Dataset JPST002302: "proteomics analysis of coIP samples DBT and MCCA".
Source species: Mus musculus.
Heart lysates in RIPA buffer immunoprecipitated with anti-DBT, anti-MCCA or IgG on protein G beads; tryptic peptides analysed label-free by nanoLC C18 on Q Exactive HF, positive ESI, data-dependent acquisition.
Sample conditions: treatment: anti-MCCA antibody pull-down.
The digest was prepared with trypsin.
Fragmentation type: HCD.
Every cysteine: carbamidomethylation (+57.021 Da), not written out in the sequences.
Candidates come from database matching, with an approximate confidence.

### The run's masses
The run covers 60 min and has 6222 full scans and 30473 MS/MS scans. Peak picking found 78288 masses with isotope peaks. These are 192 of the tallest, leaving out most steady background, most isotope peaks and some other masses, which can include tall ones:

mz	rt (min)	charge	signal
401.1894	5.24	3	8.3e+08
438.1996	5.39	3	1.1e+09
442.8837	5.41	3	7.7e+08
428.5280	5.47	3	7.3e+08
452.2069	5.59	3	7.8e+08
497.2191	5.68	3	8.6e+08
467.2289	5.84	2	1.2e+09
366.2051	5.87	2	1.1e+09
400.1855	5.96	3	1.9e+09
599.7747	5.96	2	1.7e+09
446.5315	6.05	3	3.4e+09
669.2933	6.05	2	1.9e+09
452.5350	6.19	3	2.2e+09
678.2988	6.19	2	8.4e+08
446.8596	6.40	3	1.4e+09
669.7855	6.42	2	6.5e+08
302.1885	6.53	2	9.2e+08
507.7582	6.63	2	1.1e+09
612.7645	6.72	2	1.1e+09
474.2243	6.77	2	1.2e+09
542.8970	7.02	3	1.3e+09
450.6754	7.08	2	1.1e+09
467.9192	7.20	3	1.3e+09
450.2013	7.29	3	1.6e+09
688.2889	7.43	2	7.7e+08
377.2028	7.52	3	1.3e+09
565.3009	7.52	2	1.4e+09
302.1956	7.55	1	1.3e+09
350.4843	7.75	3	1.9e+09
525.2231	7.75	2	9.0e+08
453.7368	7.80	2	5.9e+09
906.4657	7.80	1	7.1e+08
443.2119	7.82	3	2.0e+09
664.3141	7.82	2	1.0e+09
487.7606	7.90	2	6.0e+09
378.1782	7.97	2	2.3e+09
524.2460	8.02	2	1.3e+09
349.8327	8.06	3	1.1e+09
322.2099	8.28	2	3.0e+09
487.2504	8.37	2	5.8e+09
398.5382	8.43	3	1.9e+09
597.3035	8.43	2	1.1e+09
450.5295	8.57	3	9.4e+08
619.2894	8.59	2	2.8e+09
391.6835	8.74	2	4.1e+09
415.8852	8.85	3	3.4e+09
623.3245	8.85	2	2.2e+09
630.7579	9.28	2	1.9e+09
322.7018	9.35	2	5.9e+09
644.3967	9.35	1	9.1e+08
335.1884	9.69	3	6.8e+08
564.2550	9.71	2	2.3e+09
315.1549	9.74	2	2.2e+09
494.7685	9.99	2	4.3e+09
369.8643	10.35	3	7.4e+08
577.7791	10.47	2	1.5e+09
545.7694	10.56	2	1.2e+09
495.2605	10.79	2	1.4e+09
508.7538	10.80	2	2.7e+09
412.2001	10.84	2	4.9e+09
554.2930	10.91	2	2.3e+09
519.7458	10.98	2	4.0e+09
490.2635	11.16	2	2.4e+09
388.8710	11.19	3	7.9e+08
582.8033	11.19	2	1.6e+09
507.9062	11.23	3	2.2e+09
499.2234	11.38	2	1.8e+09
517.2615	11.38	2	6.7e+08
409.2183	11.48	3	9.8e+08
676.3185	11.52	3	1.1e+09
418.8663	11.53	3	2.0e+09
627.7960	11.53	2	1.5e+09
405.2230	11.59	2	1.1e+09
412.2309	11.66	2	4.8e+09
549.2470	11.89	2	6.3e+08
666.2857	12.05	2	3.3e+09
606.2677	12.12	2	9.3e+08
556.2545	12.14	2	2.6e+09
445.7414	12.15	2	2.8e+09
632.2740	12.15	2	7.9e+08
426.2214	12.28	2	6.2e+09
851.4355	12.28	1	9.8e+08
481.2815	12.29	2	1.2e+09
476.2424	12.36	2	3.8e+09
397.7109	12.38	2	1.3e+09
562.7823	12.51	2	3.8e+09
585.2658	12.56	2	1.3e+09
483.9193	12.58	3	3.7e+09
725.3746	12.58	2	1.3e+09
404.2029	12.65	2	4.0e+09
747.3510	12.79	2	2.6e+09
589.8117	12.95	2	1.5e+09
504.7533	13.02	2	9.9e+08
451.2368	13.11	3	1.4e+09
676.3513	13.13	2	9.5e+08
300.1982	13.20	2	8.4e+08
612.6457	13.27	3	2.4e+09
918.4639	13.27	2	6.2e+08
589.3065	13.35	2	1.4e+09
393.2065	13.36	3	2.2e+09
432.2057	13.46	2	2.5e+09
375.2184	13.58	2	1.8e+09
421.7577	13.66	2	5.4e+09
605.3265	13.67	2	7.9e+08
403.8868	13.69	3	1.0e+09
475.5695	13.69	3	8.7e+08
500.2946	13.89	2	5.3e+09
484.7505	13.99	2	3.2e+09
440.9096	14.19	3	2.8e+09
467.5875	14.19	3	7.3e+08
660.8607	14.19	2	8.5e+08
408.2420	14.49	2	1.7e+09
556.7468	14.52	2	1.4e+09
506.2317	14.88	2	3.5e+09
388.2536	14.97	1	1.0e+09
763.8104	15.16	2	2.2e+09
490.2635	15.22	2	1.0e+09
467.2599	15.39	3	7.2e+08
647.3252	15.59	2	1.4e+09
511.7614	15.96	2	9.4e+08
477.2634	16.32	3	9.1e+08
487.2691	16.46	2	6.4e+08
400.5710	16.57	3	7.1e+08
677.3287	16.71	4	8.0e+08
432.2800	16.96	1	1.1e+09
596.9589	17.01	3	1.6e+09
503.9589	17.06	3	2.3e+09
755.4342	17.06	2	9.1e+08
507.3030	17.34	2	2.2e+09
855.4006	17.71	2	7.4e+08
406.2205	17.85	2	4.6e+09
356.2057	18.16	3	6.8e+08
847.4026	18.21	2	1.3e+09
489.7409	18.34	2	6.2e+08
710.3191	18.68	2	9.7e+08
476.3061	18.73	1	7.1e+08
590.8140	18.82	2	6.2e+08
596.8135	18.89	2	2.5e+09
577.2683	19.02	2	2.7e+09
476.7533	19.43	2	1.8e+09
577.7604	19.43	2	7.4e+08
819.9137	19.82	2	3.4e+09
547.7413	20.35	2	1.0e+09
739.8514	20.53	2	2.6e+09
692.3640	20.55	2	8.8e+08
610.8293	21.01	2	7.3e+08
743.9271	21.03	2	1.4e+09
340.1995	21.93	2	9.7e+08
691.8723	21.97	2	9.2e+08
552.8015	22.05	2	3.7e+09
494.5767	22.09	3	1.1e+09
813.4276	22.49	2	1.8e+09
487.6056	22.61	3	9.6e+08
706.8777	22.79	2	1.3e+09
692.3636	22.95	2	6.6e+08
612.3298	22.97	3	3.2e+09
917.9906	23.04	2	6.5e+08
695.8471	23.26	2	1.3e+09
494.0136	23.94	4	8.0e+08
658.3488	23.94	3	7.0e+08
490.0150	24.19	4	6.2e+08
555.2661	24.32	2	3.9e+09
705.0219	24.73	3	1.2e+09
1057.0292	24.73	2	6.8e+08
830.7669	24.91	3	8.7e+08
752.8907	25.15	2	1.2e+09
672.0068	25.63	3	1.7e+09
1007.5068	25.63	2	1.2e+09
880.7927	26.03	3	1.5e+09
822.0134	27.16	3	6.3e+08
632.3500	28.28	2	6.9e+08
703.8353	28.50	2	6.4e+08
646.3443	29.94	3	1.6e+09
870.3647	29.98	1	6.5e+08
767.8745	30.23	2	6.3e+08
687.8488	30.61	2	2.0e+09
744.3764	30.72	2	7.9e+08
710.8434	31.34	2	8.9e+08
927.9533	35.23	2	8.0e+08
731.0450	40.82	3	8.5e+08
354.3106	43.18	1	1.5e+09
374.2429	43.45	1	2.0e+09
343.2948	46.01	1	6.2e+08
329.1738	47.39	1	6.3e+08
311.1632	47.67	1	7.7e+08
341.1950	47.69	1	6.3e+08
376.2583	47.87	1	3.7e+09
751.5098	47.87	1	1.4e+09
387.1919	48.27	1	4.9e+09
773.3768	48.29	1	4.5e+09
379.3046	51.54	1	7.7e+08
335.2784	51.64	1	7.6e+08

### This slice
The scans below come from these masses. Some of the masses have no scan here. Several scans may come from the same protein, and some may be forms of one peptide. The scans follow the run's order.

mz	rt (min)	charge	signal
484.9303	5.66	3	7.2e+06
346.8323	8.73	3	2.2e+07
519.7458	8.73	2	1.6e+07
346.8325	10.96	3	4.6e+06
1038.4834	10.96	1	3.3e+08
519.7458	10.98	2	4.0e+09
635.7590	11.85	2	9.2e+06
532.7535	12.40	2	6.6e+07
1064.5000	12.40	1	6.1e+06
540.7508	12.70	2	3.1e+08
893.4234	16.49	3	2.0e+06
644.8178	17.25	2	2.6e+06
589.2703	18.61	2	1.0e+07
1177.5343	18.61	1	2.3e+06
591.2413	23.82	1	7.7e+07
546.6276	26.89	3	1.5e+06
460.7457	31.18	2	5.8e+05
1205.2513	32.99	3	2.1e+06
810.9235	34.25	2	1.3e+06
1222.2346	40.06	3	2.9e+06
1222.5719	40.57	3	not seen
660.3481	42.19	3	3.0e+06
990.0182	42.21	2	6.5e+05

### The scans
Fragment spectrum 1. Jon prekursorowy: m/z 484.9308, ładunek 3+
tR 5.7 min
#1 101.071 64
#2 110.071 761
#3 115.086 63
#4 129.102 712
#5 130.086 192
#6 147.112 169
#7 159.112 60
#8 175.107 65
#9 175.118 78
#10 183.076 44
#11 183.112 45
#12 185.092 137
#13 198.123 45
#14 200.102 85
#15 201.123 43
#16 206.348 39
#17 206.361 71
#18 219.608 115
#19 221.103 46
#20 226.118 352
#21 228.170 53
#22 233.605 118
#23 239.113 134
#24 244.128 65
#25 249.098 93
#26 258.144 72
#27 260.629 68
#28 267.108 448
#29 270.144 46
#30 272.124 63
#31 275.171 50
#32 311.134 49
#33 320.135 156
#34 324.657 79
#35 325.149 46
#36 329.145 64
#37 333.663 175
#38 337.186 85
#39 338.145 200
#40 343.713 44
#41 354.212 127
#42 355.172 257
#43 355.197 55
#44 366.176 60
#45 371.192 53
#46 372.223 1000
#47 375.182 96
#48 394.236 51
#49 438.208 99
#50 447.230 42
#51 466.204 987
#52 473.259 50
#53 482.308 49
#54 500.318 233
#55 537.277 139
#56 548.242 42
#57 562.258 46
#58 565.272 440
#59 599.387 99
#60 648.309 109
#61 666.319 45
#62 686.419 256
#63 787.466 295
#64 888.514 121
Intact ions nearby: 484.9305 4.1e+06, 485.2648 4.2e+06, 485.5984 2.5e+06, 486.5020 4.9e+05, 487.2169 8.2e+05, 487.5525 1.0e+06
Explained peaks:
| m/z | ion |
|---|---|
| 147.112 | y1 +K |
| 275.171 | y2 +Q |
| 372.223 | y3 +P |
| 500.318 | y4 +K |
| 599.387 | y5 +V |
| 686.419 | y6 +S |
| 343.713 | y6++ |
| 787.466 | y7 +T |
| 394.236 | y7++ |
| 888.514 | y8 +T |
| 267.108 | b2 +HE |
| 338.145 | b3 +A |
| 466.204 | b4 +Q |
| 233.605 | b4++ |
| 565.272 | b5 +V |
| 666.319 | b6 +T |
| 333.663 | b6++ |
| 129.102 | y1-H2O |
| 130.086 | y1-NH3 |
| 258.144 | y2-NH3 |
| 354.212 | y3-H2O |
| 355.197 | y3-NH3 |
| 482.308 | y4-H2O |
| 249.098 | b2-H2O |
| 320.135 | b3-H2O |
| 548.242 | b5-NH3 |
| 648.309 | b6-H2O |
| 324.657 | b6-H2O++ |
| 325.149 | b6-NH3++ |
| 375.182 | b7-H2O++ |
| 239.113 | a2 |
| 438.208 | a4 |
| 537.277 | a5 |
| 183.112 | int. VT-H2O |
| 198.123 | int. PQ-CO |
| 200.102 | int. AQ |
| 201.123 | int. VT |
| 226.118 | int. PQ |
| 228.170 | int. VK |
| 311.134 | int. EAQ-H2O |
| 329.145 | int. EAQ |
| 101.071 | immonium Q |
| 110.071 | immonium H |
What it could be:
* HEAQVTTSVKPQK (0.99)

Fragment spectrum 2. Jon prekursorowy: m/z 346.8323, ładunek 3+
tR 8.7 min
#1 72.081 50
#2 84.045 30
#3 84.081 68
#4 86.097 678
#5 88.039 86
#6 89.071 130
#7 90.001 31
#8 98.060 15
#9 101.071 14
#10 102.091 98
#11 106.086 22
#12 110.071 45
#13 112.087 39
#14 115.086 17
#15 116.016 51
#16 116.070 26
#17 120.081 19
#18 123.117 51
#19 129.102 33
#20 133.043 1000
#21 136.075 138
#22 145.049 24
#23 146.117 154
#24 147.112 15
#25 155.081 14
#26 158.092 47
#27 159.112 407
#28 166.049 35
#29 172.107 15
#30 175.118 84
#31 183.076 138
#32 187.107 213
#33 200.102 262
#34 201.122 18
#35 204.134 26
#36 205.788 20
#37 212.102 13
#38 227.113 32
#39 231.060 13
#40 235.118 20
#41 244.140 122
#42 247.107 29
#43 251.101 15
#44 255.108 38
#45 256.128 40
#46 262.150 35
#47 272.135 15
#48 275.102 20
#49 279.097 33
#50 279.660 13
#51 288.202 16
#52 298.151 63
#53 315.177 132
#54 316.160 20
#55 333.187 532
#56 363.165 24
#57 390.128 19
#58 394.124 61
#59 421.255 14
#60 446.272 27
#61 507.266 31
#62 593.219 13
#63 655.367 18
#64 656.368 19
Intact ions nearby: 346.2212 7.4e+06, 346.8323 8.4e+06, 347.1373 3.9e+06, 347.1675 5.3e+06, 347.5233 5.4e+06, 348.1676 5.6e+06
Explained peaks:
| m/z | ion |
|---|---|
| 175.118 | y1 +R |
| 262.150 | y2 +S |
| 333.187 | y3 +A |
| 446.272 | y4 +I |
| 200.102 | b2 +AQ |
| 363.165 | b3 +Y |
| 593.219 | b5 +DD |
| 158.092 | y1-NH3 |
| 244.140 | y2-H2O |
| 315.177 | y3-H2O |
| 316.160 | y3-NH3 |
| 183.076 | b2-NH3 |
| 172.107 | a2 |
| 231.060 | int. DD |
| 251.101 | int. YD-CO |
| 279.097 | int. YD |
| 394.124 | int. YDD |
| 84.045 | immonium Q-NH3 |
| 86.097 | immonium L/I |
| 88.039 | immonium D |
| 101.071 | immonium Q |
| 112.087 | immonium R-NH3 |
| 136.075 | immonium Y |
What it could be:
* AQYDDIASR (0.99)

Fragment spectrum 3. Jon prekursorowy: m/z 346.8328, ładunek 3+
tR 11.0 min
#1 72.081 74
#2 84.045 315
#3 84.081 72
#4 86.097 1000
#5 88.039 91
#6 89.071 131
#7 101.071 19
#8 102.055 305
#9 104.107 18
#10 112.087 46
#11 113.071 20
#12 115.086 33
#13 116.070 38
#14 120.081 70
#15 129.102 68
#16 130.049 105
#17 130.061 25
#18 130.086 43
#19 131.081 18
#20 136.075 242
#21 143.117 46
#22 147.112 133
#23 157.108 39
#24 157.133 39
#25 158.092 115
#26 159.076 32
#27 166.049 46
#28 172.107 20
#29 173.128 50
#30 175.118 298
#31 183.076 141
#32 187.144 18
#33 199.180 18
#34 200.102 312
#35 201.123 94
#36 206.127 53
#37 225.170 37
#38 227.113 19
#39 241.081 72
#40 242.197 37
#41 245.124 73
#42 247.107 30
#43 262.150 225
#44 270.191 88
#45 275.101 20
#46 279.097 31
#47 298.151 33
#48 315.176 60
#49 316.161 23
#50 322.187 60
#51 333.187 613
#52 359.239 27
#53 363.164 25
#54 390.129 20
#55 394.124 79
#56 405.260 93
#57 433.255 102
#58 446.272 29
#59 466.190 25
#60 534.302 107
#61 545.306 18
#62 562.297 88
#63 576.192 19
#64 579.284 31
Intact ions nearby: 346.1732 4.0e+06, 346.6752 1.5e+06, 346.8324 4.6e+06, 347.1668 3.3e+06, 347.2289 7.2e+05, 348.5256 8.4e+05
Same precursor as scan 2, but 2 min later. Shared peaks include that scan's b2, b3, y1, y2, y3 and y4.
Explained peaks:
| m/z | ion |
|---|---|
| 175.118 | y1 +R |
| 262.150 | y2 +S |
| 333.187 | y3 +A |
| 446.272 | y4 +I |
| 200.102 | b2 +AQ |
| 363.164 | b3 +Y |
| 157.108 | y1-H2O |
| 158.092 | y1-NH3 |
| 245.124 | y2-NH3 |
| 315.176 | y3-H2O |
| 316.161 | y3-NH3 |
| 183.076 | b2-NH3 |
| 576.192 | b5-NH3 |
| 172.107 | a2 |
| 131.081 | int. AS-CO |
| 159.076 | int. AS |
| 279.097 | int. YD |
| 394.124 | int. YDD |
| 84.045 | immonium Q-NH3 |
| 86.097 | immonium L/I |
| 88.039 | immonium D |
| 101.071 | immonium Q |
| 112.087 | immonium R-NH3 |
| 136.075 | immonium Y |
What it could be:
* AQYDDIASR (0.99)

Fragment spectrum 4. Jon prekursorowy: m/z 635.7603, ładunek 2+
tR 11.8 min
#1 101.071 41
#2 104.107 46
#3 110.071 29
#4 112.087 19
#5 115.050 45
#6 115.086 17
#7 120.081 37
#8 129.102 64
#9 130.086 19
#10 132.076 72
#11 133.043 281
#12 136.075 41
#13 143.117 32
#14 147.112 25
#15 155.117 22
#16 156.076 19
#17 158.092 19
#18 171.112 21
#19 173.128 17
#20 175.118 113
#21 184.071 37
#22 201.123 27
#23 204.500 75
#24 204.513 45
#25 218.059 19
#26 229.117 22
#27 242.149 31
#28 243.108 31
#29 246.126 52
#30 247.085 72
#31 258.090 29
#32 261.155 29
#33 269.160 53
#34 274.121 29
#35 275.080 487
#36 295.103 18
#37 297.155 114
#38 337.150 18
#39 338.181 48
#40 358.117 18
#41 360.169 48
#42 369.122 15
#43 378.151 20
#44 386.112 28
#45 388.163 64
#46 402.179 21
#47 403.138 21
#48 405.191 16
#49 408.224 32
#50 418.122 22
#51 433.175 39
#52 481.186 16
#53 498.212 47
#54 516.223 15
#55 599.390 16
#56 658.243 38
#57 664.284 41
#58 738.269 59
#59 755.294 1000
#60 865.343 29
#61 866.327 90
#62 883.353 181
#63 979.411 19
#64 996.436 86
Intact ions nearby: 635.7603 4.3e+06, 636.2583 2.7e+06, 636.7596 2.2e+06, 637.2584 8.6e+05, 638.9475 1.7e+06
Explained peaks:
| m/z | ion |
|---|---|
| 175.118 | y1 +R |
| 338.181 | y2 +Y |
| 498.212 | y3 +C |
| 658.243 | y4 +C |
| 755.294 | y5 +P |
| 378.151 | y5++ |
| 883.353 | y6 +Q |
| 996.436 | y7 +L |
| 115.050 | b2 +GG |
| 275.080 | b3 +C |
| 388.163 | b4 +L |
| 516.223 | b5 +Q |
| 158.092 | y1-NH3 |
| 481.186 | y3-NH3 |
| 738.269 | y5-NH3 |
| 866.327 | y6-NH3 |
| 979.411 | y7-NH3 |
| 247.085 | a3 |
| 360.169 | a4 |
| 218.059 | int. GC |
| 242.149 | int. LQ |
| 246.126 | int. CL-CO |
| 258.090 | int. PC |
| 274.121 | int. CL |
| 402.179 | int. CLQ |
| 418.122 | int. PCC |
| 101.071 | immonium Q |
| 112.087 | immonium R-NH3 |
| 133.043 | immonium C(cam) |
| 136.075 | immonium Y |
What it could be:
* GGCLQPCCYR (0.99)

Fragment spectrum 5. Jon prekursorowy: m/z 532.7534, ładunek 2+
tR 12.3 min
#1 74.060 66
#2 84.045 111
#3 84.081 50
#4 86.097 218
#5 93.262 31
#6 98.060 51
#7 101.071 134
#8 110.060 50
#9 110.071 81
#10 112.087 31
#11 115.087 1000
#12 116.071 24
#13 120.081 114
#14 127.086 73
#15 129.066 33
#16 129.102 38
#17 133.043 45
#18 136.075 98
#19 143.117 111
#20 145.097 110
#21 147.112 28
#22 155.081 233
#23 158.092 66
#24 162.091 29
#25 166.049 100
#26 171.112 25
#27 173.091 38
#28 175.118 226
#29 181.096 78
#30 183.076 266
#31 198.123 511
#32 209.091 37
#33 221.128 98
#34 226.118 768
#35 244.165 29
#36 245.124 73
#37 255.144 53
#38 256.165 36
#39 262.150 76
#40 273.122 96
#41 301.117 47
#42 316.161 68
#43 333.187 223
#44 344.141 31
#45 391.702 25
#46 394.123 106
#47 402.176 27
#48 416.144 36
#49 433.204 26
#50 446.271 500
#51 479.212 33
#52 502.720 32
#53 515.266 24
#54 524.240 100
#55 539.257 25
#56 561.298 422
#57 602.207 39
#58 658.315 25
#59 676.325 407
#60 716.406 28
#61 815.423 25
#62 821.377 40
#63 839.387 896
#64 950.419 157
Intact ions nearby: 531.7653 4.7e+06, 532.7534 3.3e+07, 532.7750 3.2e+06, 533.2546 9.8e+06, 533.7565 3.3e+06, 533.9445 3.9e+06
Against scan 3, the neutral mass is about 26.02 Da heavier. Recurring here: scan 3's y1, y2, y3 and y4. Moved by the same mass: that scan's b2 to 226.118.
Explained peaks:
| m/z | ion |
|---|---|
| 175.118 | y1 +R |
| 262.150 | y2 +S |
| 333.187 | y3 +A |
| 446.271 | y4 +I |
| 561.298 | y5 +D |
| 676.325 | y6 +D |
| 839.387 | y7 +Y |
| 98.060 | b1 +(+26)-A |
| 226.118 | b2 +Q |
| 158.092 | y1-NH3 |
| 245.124 | y2-NH3 |
| 316.161 | y3-NH3 |
| 658.315 | y6-H2O |
| 821.377 | y7-H2O |
| 950.419 | y8-NH3 |
| 209.091 | b2-NH3 |
| 602.207 | b5-NH3 |
| 198.123 | a2 |
| 524.240 | prec-NH3++ |
| 394.123 | int. YDD |
| 84.045 | immonium Q-NH3 |
| 86.097 | immonium L/I |
| 101.071 | immonium Q |
| 112.087 | immonium R-NH3 |
| 136.075 | immonium Y |
What it could be:
* (+26)-AQYDDIASR (0.85)

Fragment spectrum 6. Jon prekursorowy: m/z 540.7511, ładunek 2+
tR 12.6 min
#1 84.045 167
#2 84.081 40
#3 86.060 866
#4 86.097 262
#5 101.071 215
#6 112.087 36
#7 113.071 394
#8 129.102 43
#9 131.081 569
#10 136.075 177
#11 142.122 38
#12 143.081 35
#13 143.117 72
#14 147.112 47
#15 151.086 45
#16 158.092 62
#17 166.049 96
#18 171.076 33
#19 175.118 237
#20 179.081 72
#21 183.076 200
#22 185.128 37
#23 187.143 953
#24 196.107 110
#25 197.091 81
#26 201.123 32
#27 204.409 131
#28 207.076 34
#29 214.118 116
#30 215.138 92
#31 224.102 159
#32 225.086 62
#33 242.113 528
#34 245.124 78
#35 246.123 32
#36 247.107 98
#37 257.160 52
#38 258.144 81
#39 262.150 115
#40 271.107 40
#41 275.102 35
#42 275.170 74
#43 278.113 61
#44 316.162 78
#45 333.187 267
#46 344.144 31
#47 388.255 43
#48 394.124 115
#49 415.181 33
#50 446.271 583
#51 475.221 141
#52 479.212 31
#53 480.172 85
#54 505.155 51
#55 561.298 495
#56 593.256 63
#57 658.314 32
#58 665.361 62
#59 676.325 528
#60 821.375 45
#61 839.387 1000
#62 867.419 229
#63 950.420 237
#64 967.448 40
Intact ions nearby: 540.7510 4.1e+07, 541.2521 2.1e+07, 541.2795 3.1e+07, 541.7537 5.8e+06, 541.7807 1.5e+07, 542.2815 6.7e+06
Compared with scan 3, the neutral mass is about 42.01 Da heavier. Recurring here: scan 3's y1, y2, y3 and y4. Shifted by that mass: scan 3's b2 to 242.113.
Explained peaks:
| m/z | ion |
|---|---|
| 175.118 | y1 +R |
| 262.150 | y2 +S |
| 333.187 | y3 +A |
| 446.271 | y4 +I |
| 561.298 | y5 +D |
| 676.325 | y6 +D |
| 839.387 | y7 +Y |
| 967.448 | y8 +Q |
| 242.113 | b2 +(ac)-AQ |
| 158.092 | y1-NH3 |
| 245.124 | y2-NH3 |
| 316.162 | y3-NH3 |
| 658.314 | y6-H2O |
| 821.375 | y7-H2O |
| 950.420 | y8-NH3 |
| 475.221 | y8-H2O++ |
| 224.102 | b2-H2O |
| 225.086 | b2-NH3 |
| 86.060 | a1 |
| 214.118 | a2 |
| 185.128 | int. IA |
| 344.144 | int. DDI |
| 394.124 | int. YDD |
| 415.181 | int. DDIA |
| 84.045 | immonium Q-NH3 |
| 86.097 | immonium L/I |
| 101.071 | immonium Q |
| 112.087 | immonium R-NH3 |
| 136.075 | immonium Y |
What it could be:
* (ac)-AQYDDIASR (0.80)

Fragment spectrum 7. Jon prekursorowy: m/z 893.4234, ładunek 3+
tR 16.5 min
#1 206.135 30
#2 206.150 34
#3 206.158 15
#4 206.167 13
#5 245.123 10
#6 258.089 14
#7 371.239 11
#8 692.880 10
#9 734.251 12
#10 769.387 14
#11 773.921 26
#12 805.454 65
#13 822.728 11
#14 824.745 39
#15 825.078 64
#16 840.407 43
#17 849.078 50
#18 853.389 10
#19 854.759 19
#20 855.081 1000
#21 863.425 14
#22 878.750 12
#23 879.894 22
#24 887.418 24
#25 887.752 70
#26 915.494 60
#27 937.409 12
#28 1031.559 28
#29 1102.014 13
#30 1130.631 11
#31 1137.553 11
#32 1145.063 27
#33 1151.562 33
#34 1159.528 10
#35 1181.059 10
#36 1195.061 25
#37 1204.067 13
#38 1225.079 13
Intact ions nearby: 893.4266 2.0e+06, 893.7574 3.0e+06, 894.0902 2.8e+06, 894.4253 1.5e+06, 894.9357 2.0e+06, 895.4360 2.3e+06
Explained peaks:
| m/z | ion |
|---|---|
| 805.454 | y7 |
| 773.921 | y14++ |
| 915.494 | y17++ +PVS |
| 769.387 | y20+++ +CCR |
| 822.728 | y21+++ +C |
| 855.081 | y22+++ +P |
| 937.409 | b16++ |
| 1159.528 | b20++ |
| 245.123 | y2-NH3 |
| 1031.559 | y9-NH3 |
| 1130.631 | y10-NH3 |
| 1145.063 | y20-NH3++ |
| 1225.079 | y21-NH3++ |
| 887.418 | prec-H2O+++ |
| 887.752 | prec-NH3+++ |
What it could be:
* DPCCCRPVSS(-h2o)TQTVSRPVTFVSR (0.15)
* DPCCCRPVSST(-h2o)QTVSRPVTFVSR (0.10)
* DPCCCRPVSSTQT(-h2o)VSRPVTFVSR (0.10)
Localization is not certain.

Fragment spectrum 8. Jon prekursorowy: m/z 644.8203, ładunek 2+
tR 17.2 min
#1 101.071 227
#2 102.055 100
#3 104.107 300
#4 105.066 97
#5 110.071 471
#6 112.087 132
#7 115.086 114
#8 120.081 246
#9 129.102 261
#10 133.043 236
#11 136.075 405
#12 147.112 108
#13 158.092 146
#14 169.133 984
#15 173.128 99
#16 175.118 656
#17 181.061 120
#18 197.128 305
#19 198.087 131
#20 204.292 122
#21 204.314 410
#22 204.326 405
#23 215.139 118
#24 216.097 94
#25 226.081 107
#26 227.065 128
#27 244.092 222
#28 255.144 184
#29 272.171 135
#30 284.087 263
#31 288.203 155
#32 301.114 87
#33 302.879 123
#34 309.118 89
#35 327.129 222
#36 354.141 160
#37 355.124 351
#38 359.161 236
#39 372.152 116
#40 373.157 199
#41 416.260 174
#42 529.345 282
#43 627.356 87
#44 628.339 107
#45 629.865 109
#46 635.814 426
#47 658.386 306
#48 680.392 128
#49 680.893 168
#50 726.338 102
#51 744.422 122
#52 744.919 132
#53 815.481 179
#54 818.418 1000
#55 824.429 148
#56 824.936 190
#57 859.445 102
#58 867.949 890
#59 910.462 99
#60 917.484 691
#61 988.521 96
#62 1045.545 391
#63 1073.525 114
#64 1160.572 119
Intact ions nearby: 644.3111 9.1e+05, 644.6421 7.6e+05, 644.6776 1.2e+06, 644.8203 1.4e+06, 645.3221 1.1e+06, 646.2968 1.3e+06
Explained peaks:
| m/z | ion |
|---|---|
| 175.118 | y1 +R |
| 288.203 | y2 +I |
| 416.260 | y3 +Q |
| 529.345 | y4 +L |
| 658.386 | y5 +E |
| 818.418 | y6 +C |
| 917.484 | y7 +V |
| 988.521 | y8 +A |
| 1045.545 | y9 +G |
| 1160.572 | y10 +D |
| 244.092 | b2 +QD |
| 301.114 | b3 +G |
| 372.152 | b4 +A |
| 158.092 | y1-NH3 |
| 226.081 | b2-H2O |
| 227.065 | b2-NH3 |
| 284.087 | b3-NH3 |
| 354.141 | b4-H2O |
| 355.124 | b4-NH3 |
| 101.071 | a1 |
| 216.097 | a2 |
| 635.814 | prec-H2O++ |
| 102.055 | immonium E |
| 112.087 | immonium R-NH3 |
| 133.043 | immonium C(cam) |
What it could be:
* QDGAVCELQIR (0.99)

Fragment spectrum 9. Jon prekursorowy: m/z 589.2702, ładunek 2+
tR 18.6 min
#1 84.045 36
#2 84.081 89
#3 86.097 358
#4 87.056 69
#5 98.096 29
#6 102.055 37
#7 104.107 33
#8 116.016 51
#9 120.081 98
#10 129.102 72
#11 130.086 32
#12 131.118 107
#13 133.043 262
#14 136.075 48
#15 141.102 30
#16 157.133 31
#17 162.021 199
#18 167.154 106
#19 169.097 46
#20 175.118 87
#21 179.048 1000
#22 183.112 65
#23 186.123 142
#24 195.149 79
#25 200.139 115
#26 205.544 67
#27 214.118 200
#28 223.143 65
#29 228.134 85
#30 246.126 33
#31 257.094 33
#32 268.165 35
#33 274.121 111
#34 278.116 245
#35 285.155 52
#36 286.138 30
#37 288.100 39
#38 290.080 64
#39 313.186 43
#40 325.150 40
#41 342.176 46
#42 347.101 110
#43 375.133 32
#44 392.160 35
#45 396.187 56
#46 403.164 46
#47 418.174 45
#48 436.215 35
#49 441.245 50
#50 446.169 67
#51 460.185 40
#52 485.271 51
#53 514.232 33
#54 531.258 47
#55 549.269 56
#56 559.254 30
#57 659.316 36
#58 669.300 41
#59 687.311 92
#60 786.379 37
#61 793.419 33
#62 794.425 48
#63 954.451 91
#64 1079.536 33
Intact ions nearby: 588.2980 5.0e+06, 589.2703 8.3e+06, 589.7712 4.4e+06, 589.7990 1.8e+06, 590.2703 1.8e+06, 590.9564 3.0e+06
Explained peaks:
| m/z | ion |
|---|---|
| 179.048 | y1 +C |
| 278.116 | y2 +V |
| 392.160 | y3 +N |
| 274.121 | b2 +LC |
| 403.164 | b3 +E |
| 460.185 | b4 +G |
| 559.254 | b5 +V |
| 687.311 | b7 +GA |
| 786.379 | b8 +V |
| 375.133 | y3-NH3 |
| 669.300 | b7-H2O |
| 246.126 | a2 |
| 531.258 | a5 |
| 659.316 | a7 |
| 214.118 | int. GVG |
| 228.134 | int. VGA |
| 285.155 | int. AVN |
| 286.138 | int. EGV |
| 313.186 | int. VNV |
| 342.176 | int. GAVN |
| 347.101 | int. CEG |
| 446.169 | int. CEGV |
| 84.045 | immonium E-H2O |
| 86.097 | immonium L/I |
| 87.056 | immonium N |
| 102.055 | immonium E |
| 133.043 | immonium C(cam) |
What it could be:
* LCEGVGAVNVC (0.99)

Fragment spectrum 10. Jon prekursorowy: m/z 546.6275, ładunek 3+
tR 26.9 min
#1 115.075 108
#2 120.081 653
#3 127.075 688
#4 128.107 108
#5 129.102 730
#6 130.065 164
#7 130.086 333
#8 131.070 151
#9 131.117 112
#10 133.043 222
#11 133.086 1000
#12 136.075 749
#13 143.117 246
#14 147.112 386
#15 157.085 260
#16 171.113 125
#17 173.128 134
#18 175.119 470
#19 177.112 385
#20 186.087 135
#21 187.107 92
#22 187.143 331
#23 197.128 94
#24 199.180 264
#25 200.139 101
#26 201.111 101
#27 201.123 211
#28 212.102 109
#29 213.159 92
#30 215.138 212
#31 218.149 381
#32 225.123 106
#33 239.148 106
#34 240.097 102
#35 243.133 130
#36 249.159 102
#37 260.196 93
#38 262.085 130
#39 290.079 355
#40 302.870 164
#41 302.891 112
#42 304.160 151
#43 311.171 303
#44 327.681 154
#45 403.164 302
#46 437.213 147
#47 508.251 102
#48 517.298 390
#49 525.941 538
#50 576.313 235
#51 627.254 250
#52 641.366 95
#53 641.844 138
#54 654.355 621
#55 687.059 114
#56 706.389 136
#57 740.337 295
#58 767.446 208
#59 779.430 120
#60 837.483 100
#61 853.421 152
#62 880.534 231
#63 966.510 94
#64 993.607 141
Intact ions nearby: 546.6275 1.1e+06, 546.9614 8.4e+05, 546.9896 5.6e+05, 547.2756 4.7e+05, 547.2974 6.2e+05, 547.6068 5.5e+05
Explained peaks:
| m/z | ion |
|---|---|
| 147.112 | y1 +K |
| 218.149 | y2 +A |
| 517.298 | y5 +GLE |
| 654.355 | y6 +H |
| 327.681 | y6++ |
| 767.446 | y7 +I |
| 993.607 | y9 +LL |
| 641.844 | y11++ +CE |
| 186.087 | b2 +QG |
| 129.102 | y1-H2O |
| 130.086 | y1-NH3 |
| 200.139 | y2-H2O |
| 201.123 | y2-NH3 |
| 240.097 | b3-NH3 |
| 627.254 | b6-H2O |
| 740.337 | b7-H2O |
| 853.421 | b8-H2O |
| 966.510 | b9-H2O |
| 403.164 | int. CEL |
| 437.213 | int. HGLE |
| 133.043 | immonium C(cam) |
What it could be:
* QGAVCELLIHGLEAK (0.99)

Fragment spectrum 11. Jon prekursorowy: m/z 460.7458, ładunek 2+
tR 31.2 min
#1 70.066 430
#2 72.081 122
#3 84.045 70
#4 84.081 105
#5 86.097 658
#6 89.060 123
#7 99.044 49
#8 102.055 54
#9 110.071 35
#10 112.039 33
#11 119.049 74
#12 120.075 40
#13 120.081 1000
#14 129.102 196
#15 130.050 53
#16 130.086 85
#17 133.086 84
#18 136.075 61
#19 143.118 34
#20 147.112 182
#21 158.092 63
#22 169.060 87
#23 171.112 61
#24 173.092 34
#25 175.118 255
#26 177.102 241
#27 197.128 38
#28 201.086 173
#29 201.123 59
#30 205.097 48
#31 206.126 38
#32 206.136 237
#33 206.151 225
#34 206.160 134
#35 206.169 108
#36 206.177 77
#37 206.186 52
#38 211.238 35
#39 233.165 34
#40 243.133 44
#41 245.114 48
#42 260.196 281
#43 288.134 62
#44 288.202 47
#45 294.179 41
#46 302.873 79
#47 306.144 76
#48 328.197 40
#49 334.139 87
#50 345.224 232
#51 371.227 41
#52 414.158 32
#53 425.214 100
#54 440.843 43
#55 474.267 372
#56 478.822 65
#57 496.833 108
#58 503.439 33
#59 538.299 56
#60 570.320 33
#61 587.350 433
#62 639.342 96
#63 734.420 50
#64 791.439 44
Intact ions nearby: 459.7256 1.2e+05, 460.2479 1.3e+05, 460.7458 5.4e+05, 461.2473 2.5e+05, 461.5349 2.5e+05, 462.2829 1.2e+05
Explained peaks:
| m/z | ion |
|---|---|
| 175.118 | y1 +R |
| 474.267 | y4 +PTT |
| 587.350 | y5 +L |
| 294.179 | y5++ |
| 734.420 | y6 +F |
| 791.439 | y7 +G |
| 334.139 | b3 +EGF |
| 158.092 | y1-NH3 |
| 570.320 | y5-NH3 |
| 169.060 | b2-H2O |
| 102.055 | a1 |
| 306.144 | a3 |
| 177.102 | int. GF-CO |
| 205.097 | int. GF |
| 70.066 | immonium P |
| 84.045 | immonium E-H2O |
| 86.097 | immonium L/I |
| 120.081 | immonium F |
What it could be:
* EGFLPTTR (0.85)

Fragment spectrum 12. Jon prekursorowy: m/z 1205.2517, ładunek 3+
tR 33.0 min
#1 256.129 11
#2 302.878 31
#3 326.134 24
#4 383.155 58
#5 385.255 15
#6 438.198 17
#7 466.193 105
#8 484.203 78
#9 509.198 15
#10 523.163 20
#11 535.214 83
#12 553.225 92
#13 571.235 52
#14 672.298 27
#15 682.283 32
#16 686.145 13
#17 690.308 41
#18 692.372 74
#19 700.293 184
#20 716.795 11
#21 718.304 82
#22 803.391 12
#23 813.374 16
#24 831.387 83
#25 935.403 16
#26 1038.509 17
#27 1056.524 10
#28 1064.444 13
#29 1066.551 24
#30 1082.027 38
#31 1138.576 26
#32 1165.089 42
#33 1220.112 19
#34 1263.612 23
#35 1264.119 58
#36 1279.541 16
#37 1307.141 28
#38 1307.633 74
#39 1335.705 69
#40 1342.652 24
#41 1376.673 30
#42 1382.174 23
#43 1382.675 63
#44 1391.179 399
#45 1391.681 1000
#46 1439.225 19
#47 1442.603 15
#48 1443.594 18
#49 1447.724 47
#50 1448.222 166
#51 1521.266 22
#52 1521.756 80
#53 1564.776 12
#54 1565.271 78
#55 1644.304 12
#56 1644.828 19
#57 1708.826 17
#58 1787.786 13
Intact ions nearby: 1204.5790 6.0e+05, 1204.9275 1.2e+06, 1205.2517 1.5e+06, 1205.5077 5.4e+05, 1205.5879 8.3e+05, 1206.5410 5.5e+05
Explained peaks: no ion series assigned
What it could be: unassigned

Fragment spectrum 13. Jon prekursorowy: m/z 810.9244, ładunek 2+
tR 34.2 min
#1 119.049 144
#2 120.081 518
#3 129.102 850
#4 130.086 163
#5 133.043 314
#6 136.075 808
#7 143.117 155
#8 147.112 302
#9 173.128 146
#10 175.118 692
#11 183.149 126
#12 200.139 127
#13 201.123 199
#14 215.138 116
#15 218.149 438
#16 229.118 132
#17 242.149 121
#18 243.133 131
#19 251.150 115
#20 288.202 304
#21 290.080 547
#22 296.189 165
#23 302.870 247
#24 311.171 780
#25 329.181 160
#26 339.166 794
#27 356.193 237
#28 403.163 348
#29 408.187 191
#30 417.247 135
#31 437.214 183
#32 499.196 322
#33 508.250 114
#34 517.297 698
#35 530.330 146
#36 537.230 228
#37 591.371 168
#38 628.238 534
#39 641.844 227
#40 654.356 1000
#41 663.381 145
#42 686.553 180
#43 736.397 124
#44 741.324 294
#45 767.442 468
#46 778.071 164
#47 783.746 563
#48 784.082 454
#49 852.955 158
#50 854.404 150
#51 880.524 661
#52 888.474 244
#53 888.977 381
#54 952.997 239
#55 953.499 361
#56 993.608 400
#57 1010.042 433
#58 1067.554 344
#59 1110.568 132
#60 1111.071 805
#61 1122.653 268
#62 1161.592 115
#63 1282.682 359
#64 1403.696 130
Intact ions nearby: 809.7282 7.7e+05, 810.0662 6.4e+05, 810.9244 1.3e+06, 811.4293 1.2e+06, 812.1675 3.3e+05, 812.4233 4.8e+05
Against scan 10, the neutral mass is about 17.03 Da lighter. Shared peaks include that scan's y1, y2, y5, y6, y7, y9 and y11++.
Explained peaks:
| m/z | ion |
|---|---|
| 147.112 | y1 +K |
| 218.149 | y2 +A |
| 517.297 | y5 +GLE |
| 654.356 | y6 +H |
| 767.442 | y7 +I |
| 880.524 | y8 +L |
| 993.608 | y9 +L |
| 1122.653 | y10 +E |
| 1282.682 | y11 +C |
| 641.844 | y11++ |
| 339.166 | b4 |
| 499.196 | b5 +C |
| 628.238 | b6 +E |
| 741.324 | b7 +L |
| 854.404 | b8 +L |
| 1403.696 | b13 |
| 129.102 | y1-H2O |
| 130.086 | y1-NH3 |
| 200.139 | y2-H2O |
| 201.123 | y2-NH3 |
| 329.181 | y3-H2O |
| 311.171 | a4 |
| 403.163 | int. CEL |
| 437.214 | int. HGLE |
| 133.043 | immonium C(cam) |
What it could be:
* (pyro)-QGAVCELLIHGLEAK (0.99)

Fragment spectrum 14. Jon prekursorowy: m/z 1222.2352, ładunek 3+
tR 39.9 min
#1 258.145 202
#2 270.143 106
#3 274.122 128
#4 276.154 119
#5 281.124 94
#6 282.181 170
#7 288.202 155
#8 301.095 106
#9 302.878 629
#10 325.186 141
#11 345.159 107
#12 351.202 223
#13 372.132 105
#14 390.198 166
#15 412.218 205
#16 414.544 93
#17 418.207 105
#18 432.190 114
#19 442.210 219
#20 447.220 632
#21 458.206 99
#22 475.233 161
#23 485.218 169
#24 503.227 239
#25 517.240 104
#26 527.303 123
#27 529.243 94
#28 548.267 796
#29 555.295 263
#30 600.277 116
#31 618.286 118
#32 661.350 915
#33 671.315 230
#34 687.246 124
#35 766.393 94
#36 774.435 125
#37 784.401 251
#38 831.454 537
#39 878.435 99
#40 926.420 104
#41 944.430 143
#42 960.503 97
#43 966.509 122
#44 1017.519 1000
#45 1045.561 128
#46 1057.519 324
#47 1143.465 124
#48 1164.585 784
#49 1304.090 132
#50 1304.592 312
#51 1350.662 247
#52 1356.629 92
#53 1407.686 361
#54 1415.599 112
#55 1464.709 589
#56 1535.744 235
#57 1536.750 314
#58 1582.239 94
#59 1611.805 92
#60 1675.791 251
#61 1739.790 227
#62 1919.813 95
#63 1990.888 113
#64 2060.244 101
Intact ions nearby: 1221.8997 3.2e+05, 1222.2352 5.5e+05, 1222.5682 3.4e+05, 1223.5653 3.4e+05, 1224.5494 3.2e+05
Explained peaks:
| m/z | ion |
|---|---|
| 276.154 | y2 +EK |
| 390.198 | y3 +N |
| 447.220 | y4 +G |
| 548.267 | y5 +T |
| 661.350 | y6 +L |
| 774.435 | y7 +I |
| 831.454 | y8 +G |
| 960.503 | y9 +E |
| 1017.519 | y10 +G |
| 1164.585 | y11 +F |
| 1350.662 | y12 +W |
| 1407.686 | y13 +G |
| 1464.709 | y14 +G |
| 1535.744 | y15 +A |
| 1739.790 | y17 +GM(ox) |
| 1304.090 | y26++ |
| 503.227 | b5 |
| 600.277 | b6 +P |
| 671.315 | b7 +A |
| 784.401 | b8 +L |
| 944.430 | b9 +C |
| 1057.519 | b10 +L |
| 258.145 | y2-H2O |
| 372.132 | b4-H2O |
| 485.218 | b5-H2O |
| 766.393 | b8-H2O |
| 926.420 | b9-H2O |
| 475.233 | a5 |
| 274.122 | int. CL |
| 282.181 | int. LPA |
| 345.159 | int. ALC |
| 432.190 | int. ASCL |
| 442.210 | int. CLPA |
| 458.206 | int. SCLP |
| 517.240 | int. PSGGFA |
| 555.295 | int. PALCL |
| 1304.592 | y26++ iso1 |
| 1536.750 | y15 iso1 |
What it could be:
* AASCLPALCLPSGGFATSYGM(ox)AGGWFGEGILTGNEK as its M+1 isotope (0.95)

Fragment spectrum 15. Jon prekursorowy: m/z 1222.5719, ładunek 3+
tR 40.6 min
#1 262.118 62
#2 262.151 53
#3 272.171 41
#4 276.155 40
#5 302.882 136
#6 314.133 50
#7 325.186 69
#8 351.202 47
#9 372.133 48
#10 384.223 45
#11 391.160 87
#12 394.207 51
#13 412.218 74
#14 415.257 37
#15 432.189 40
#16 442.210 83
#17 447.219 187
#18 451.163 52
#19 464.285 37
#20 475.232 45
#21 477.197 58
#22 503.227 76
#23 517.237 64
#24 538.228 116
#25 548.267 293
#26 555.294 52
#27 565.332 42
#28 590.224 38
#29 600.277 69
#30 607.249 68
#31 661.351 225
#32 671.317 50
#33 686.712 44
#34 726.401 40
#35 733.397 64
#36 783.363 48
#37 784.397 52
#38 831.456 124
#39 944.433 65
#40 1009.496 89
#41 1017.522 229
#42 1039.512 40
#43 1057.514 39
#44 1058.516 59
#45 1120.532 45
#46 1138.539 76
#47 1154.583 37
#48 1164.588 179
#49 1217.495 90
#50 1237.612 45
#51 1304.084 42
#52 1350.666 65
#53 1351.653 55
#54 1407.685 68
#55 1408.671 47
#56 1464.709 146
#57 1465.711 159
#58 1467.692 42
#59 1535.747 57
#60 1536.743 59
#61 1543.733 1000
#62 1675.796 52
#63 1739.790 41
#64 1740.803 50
Explained peaks:
| m/z | ion |
|---|---|
| 276.155 | y2 +EK |
| 447.219 | y4 +GN |
| 548.267 | y5 +T |
| 661.351 | y6 +L |
| 831.456 | y8 +GI |
| 1017.522 | y10 +GE |
| 1164.588 | y11 +F |
| 1350.666 | y12 +W |
| 1407.685 | y13 +G |
| 1464.709 | y14 +G |
| 1535.747 | y15 +A |
| 1739.790 | y17 +GM(ox) |
| 1304.084 | y26++ |
| 503.227 | b5 |
| 600.277 | b6 +P |
| 671.317 | b7 +A |
| 784.397 | b8 +L |
| 944.433 | b9 +C |
| 1057.514 | b10 +L |
| 1675.796 | y17-CH4SO |
| 372.133 | b4-H2O |
| 1039.512 | b10-H2O |
| 475.232 | a5 |
| 262.118 | int. GGF |
| 391.160 | int. FGEG |
| 432.189 | int. ASCL |
| 442.210 | int. CLPA |
| 517.237 | int. PSGGFA |
| 555.294 | int. PALCL |
| 1058.516 | b10 iso1 |
| 1465.711 | y14 iso1 |
| 1536.743 | y15 iso1 |
| 1740.803 | y17 iso1 |
What it could be:
* AASCLPALCLPSGGFATSYGM(ox)AGGWFGEGILTGNEK as its M+2 isotope (0.90)
* AASCLPALCLP(ox)SGGFATSYGMAGGWFGEGILTGNEK as its M+2 isotope (0.05)
Localization is not certain.

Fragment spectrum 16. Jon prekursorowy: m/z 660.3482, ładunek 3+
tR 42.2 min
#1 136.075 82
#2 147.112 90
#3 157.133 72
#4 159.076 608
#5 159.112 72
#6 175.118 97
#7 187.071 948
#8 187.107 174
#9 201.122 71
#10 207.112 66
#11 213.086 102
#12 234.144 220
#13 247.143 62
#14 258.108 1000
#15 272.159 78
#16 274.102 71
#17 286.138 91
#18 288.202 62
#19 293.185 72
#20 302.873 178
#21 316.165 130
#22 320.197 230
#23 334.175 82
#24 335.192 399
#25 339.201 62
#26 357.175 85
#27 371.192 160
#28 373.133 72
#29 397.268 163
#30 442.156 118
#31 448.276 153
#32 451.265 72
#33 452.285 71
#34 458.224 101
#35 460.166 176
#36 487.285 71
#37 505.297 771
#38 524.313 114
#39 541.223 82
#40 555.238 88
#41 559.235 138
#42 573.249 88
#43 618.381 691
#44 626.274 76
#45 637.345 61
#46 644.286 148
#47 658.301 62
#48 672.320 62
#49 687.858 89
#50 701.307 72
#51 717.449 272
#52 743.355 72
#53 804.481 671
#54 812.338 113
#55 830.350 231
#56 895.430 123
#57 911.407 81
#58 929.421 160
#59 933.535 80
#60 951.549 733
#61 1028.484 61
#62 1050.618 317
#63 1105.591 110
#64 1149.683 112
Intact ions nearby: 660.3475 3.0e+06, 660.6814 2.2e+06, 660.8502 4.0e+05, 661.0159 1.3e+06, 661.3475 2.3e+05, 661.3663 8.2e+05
Explained peaks:
| m/z | ion |
|---|---|
| 147.112 | y1 +K |
| 234.144 | y2 +S |
| 335.192 | y3 +T |
| 448.276 | y4 +L |
| 505.297 | y5 +G |
| 618.381 | y6 +L |
| 717.449 | y7 +V |
| 804.481 | y8 +S |
| 951.549 | y9 +F |
| 1050.618 | y10 +V |
| 1149.683 | y11 +V |
| 187.071 | b2 +DA |
| 258.108 | b3 +A |
| 371.192 | b4 +L |
| 458.224 | b5 +S |
| 573.249 | b6 +D |
| 644.286 | b7 +A |
| 701.307 | b8 +G |
| 830.350 | b9 +E |
| 929.421 | b10 +V |
| 1028.484 | b11 +V |
| 487.285 | y5-H2O |
| 933.535 | y9-H2O |
| 555.238 | b6-H2O |
| 626.274 | b7-H2O |
| 812.338 | b9-H2O |
| 911.407 | b10-H2O |
| 159.076 | a2 |
| 159.112 | int. SV-CO |
| 187.107 | int. SV |
| 201.122 | int. LS |
| 247.143 | int. VF |
| 272.159 | int. ALS |
| 274.102 | int. SDA |
| 286.138 | int. GEV |
| 316.165 | int. VFS-H2O |
| 334.175 | int. VFS |
| 357.175 | int. AGEV |
| 373.133 | int. DAGE |
What it could be:
* DAALSDAGEVVFSVLGLTSK (0.99)

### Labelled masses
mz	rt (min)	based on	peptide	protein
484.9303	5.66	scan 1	HEAQVTTSVKPQK	Obscn
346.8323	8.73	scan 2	AQYDDIASR	-
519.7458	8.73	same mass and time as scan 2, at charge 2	AQYDDIASR	-
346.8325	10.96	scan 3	AQYDDIASR	-
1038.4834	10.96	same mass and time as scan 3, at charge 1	AQYDDIASR	-
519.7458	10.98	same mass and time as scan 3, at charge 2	AQYDDIASR	-
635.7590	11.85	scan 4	GGCLQPCCYR	-
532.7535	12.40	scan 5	(+26)-AQYDDIASR	-
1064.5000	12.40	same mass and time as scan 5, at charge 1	(+26)-AQYDDIASR	-
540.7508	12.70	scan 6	(ac)-AQYDDIASR (uncertain)	-
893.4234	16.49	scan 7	DPCCCRPVSS(-h2o)TQTVSRPVTFVSR (only a guess)	-
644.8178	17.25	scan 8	QDGAVCELQIR	Obscn
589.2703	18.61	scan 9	LCEGVGAVNVC	-
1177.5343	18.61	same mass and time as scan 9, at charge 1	LCEGVGAVNVC	-
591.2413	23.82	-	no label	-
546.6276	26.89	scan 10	QGAVCELLIHGLEAK	Obscn
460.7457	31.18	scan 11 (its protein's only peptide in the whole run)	EGFLPTTR	Slc38a5 (rests on one peptide)
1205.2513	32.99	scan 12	no label	-
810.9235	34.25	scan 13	(pyro)-QGAVCELLIHGLEAK	Obscn
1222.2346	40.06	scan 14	AASCLPALCLPSGGFATSYGM(ox)AGGWFGEGILTGNEK as its M+1 isotope	-
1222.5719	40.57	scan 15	AASCLPALCLPSGGFATSYGM(ox)AGGWFGEGILTGNEK as its M+2 isotope (site uncertain)	-
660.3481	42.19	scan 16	DAALSDAGEVVFSVLGLTSK	Obscn
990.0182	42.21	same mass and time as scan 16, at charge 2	DAALSDAGEVVFSVLGLTSK	Obscn

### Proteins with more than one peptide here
- Scans 1, 8, 10, 13 and 16: 4 peptides of Obscurin (Obscn, A2AAJ9). These scans cover residues 3230-3249, 3842-3852, 5065-5079 and 5784-5796 of its 8886 residues.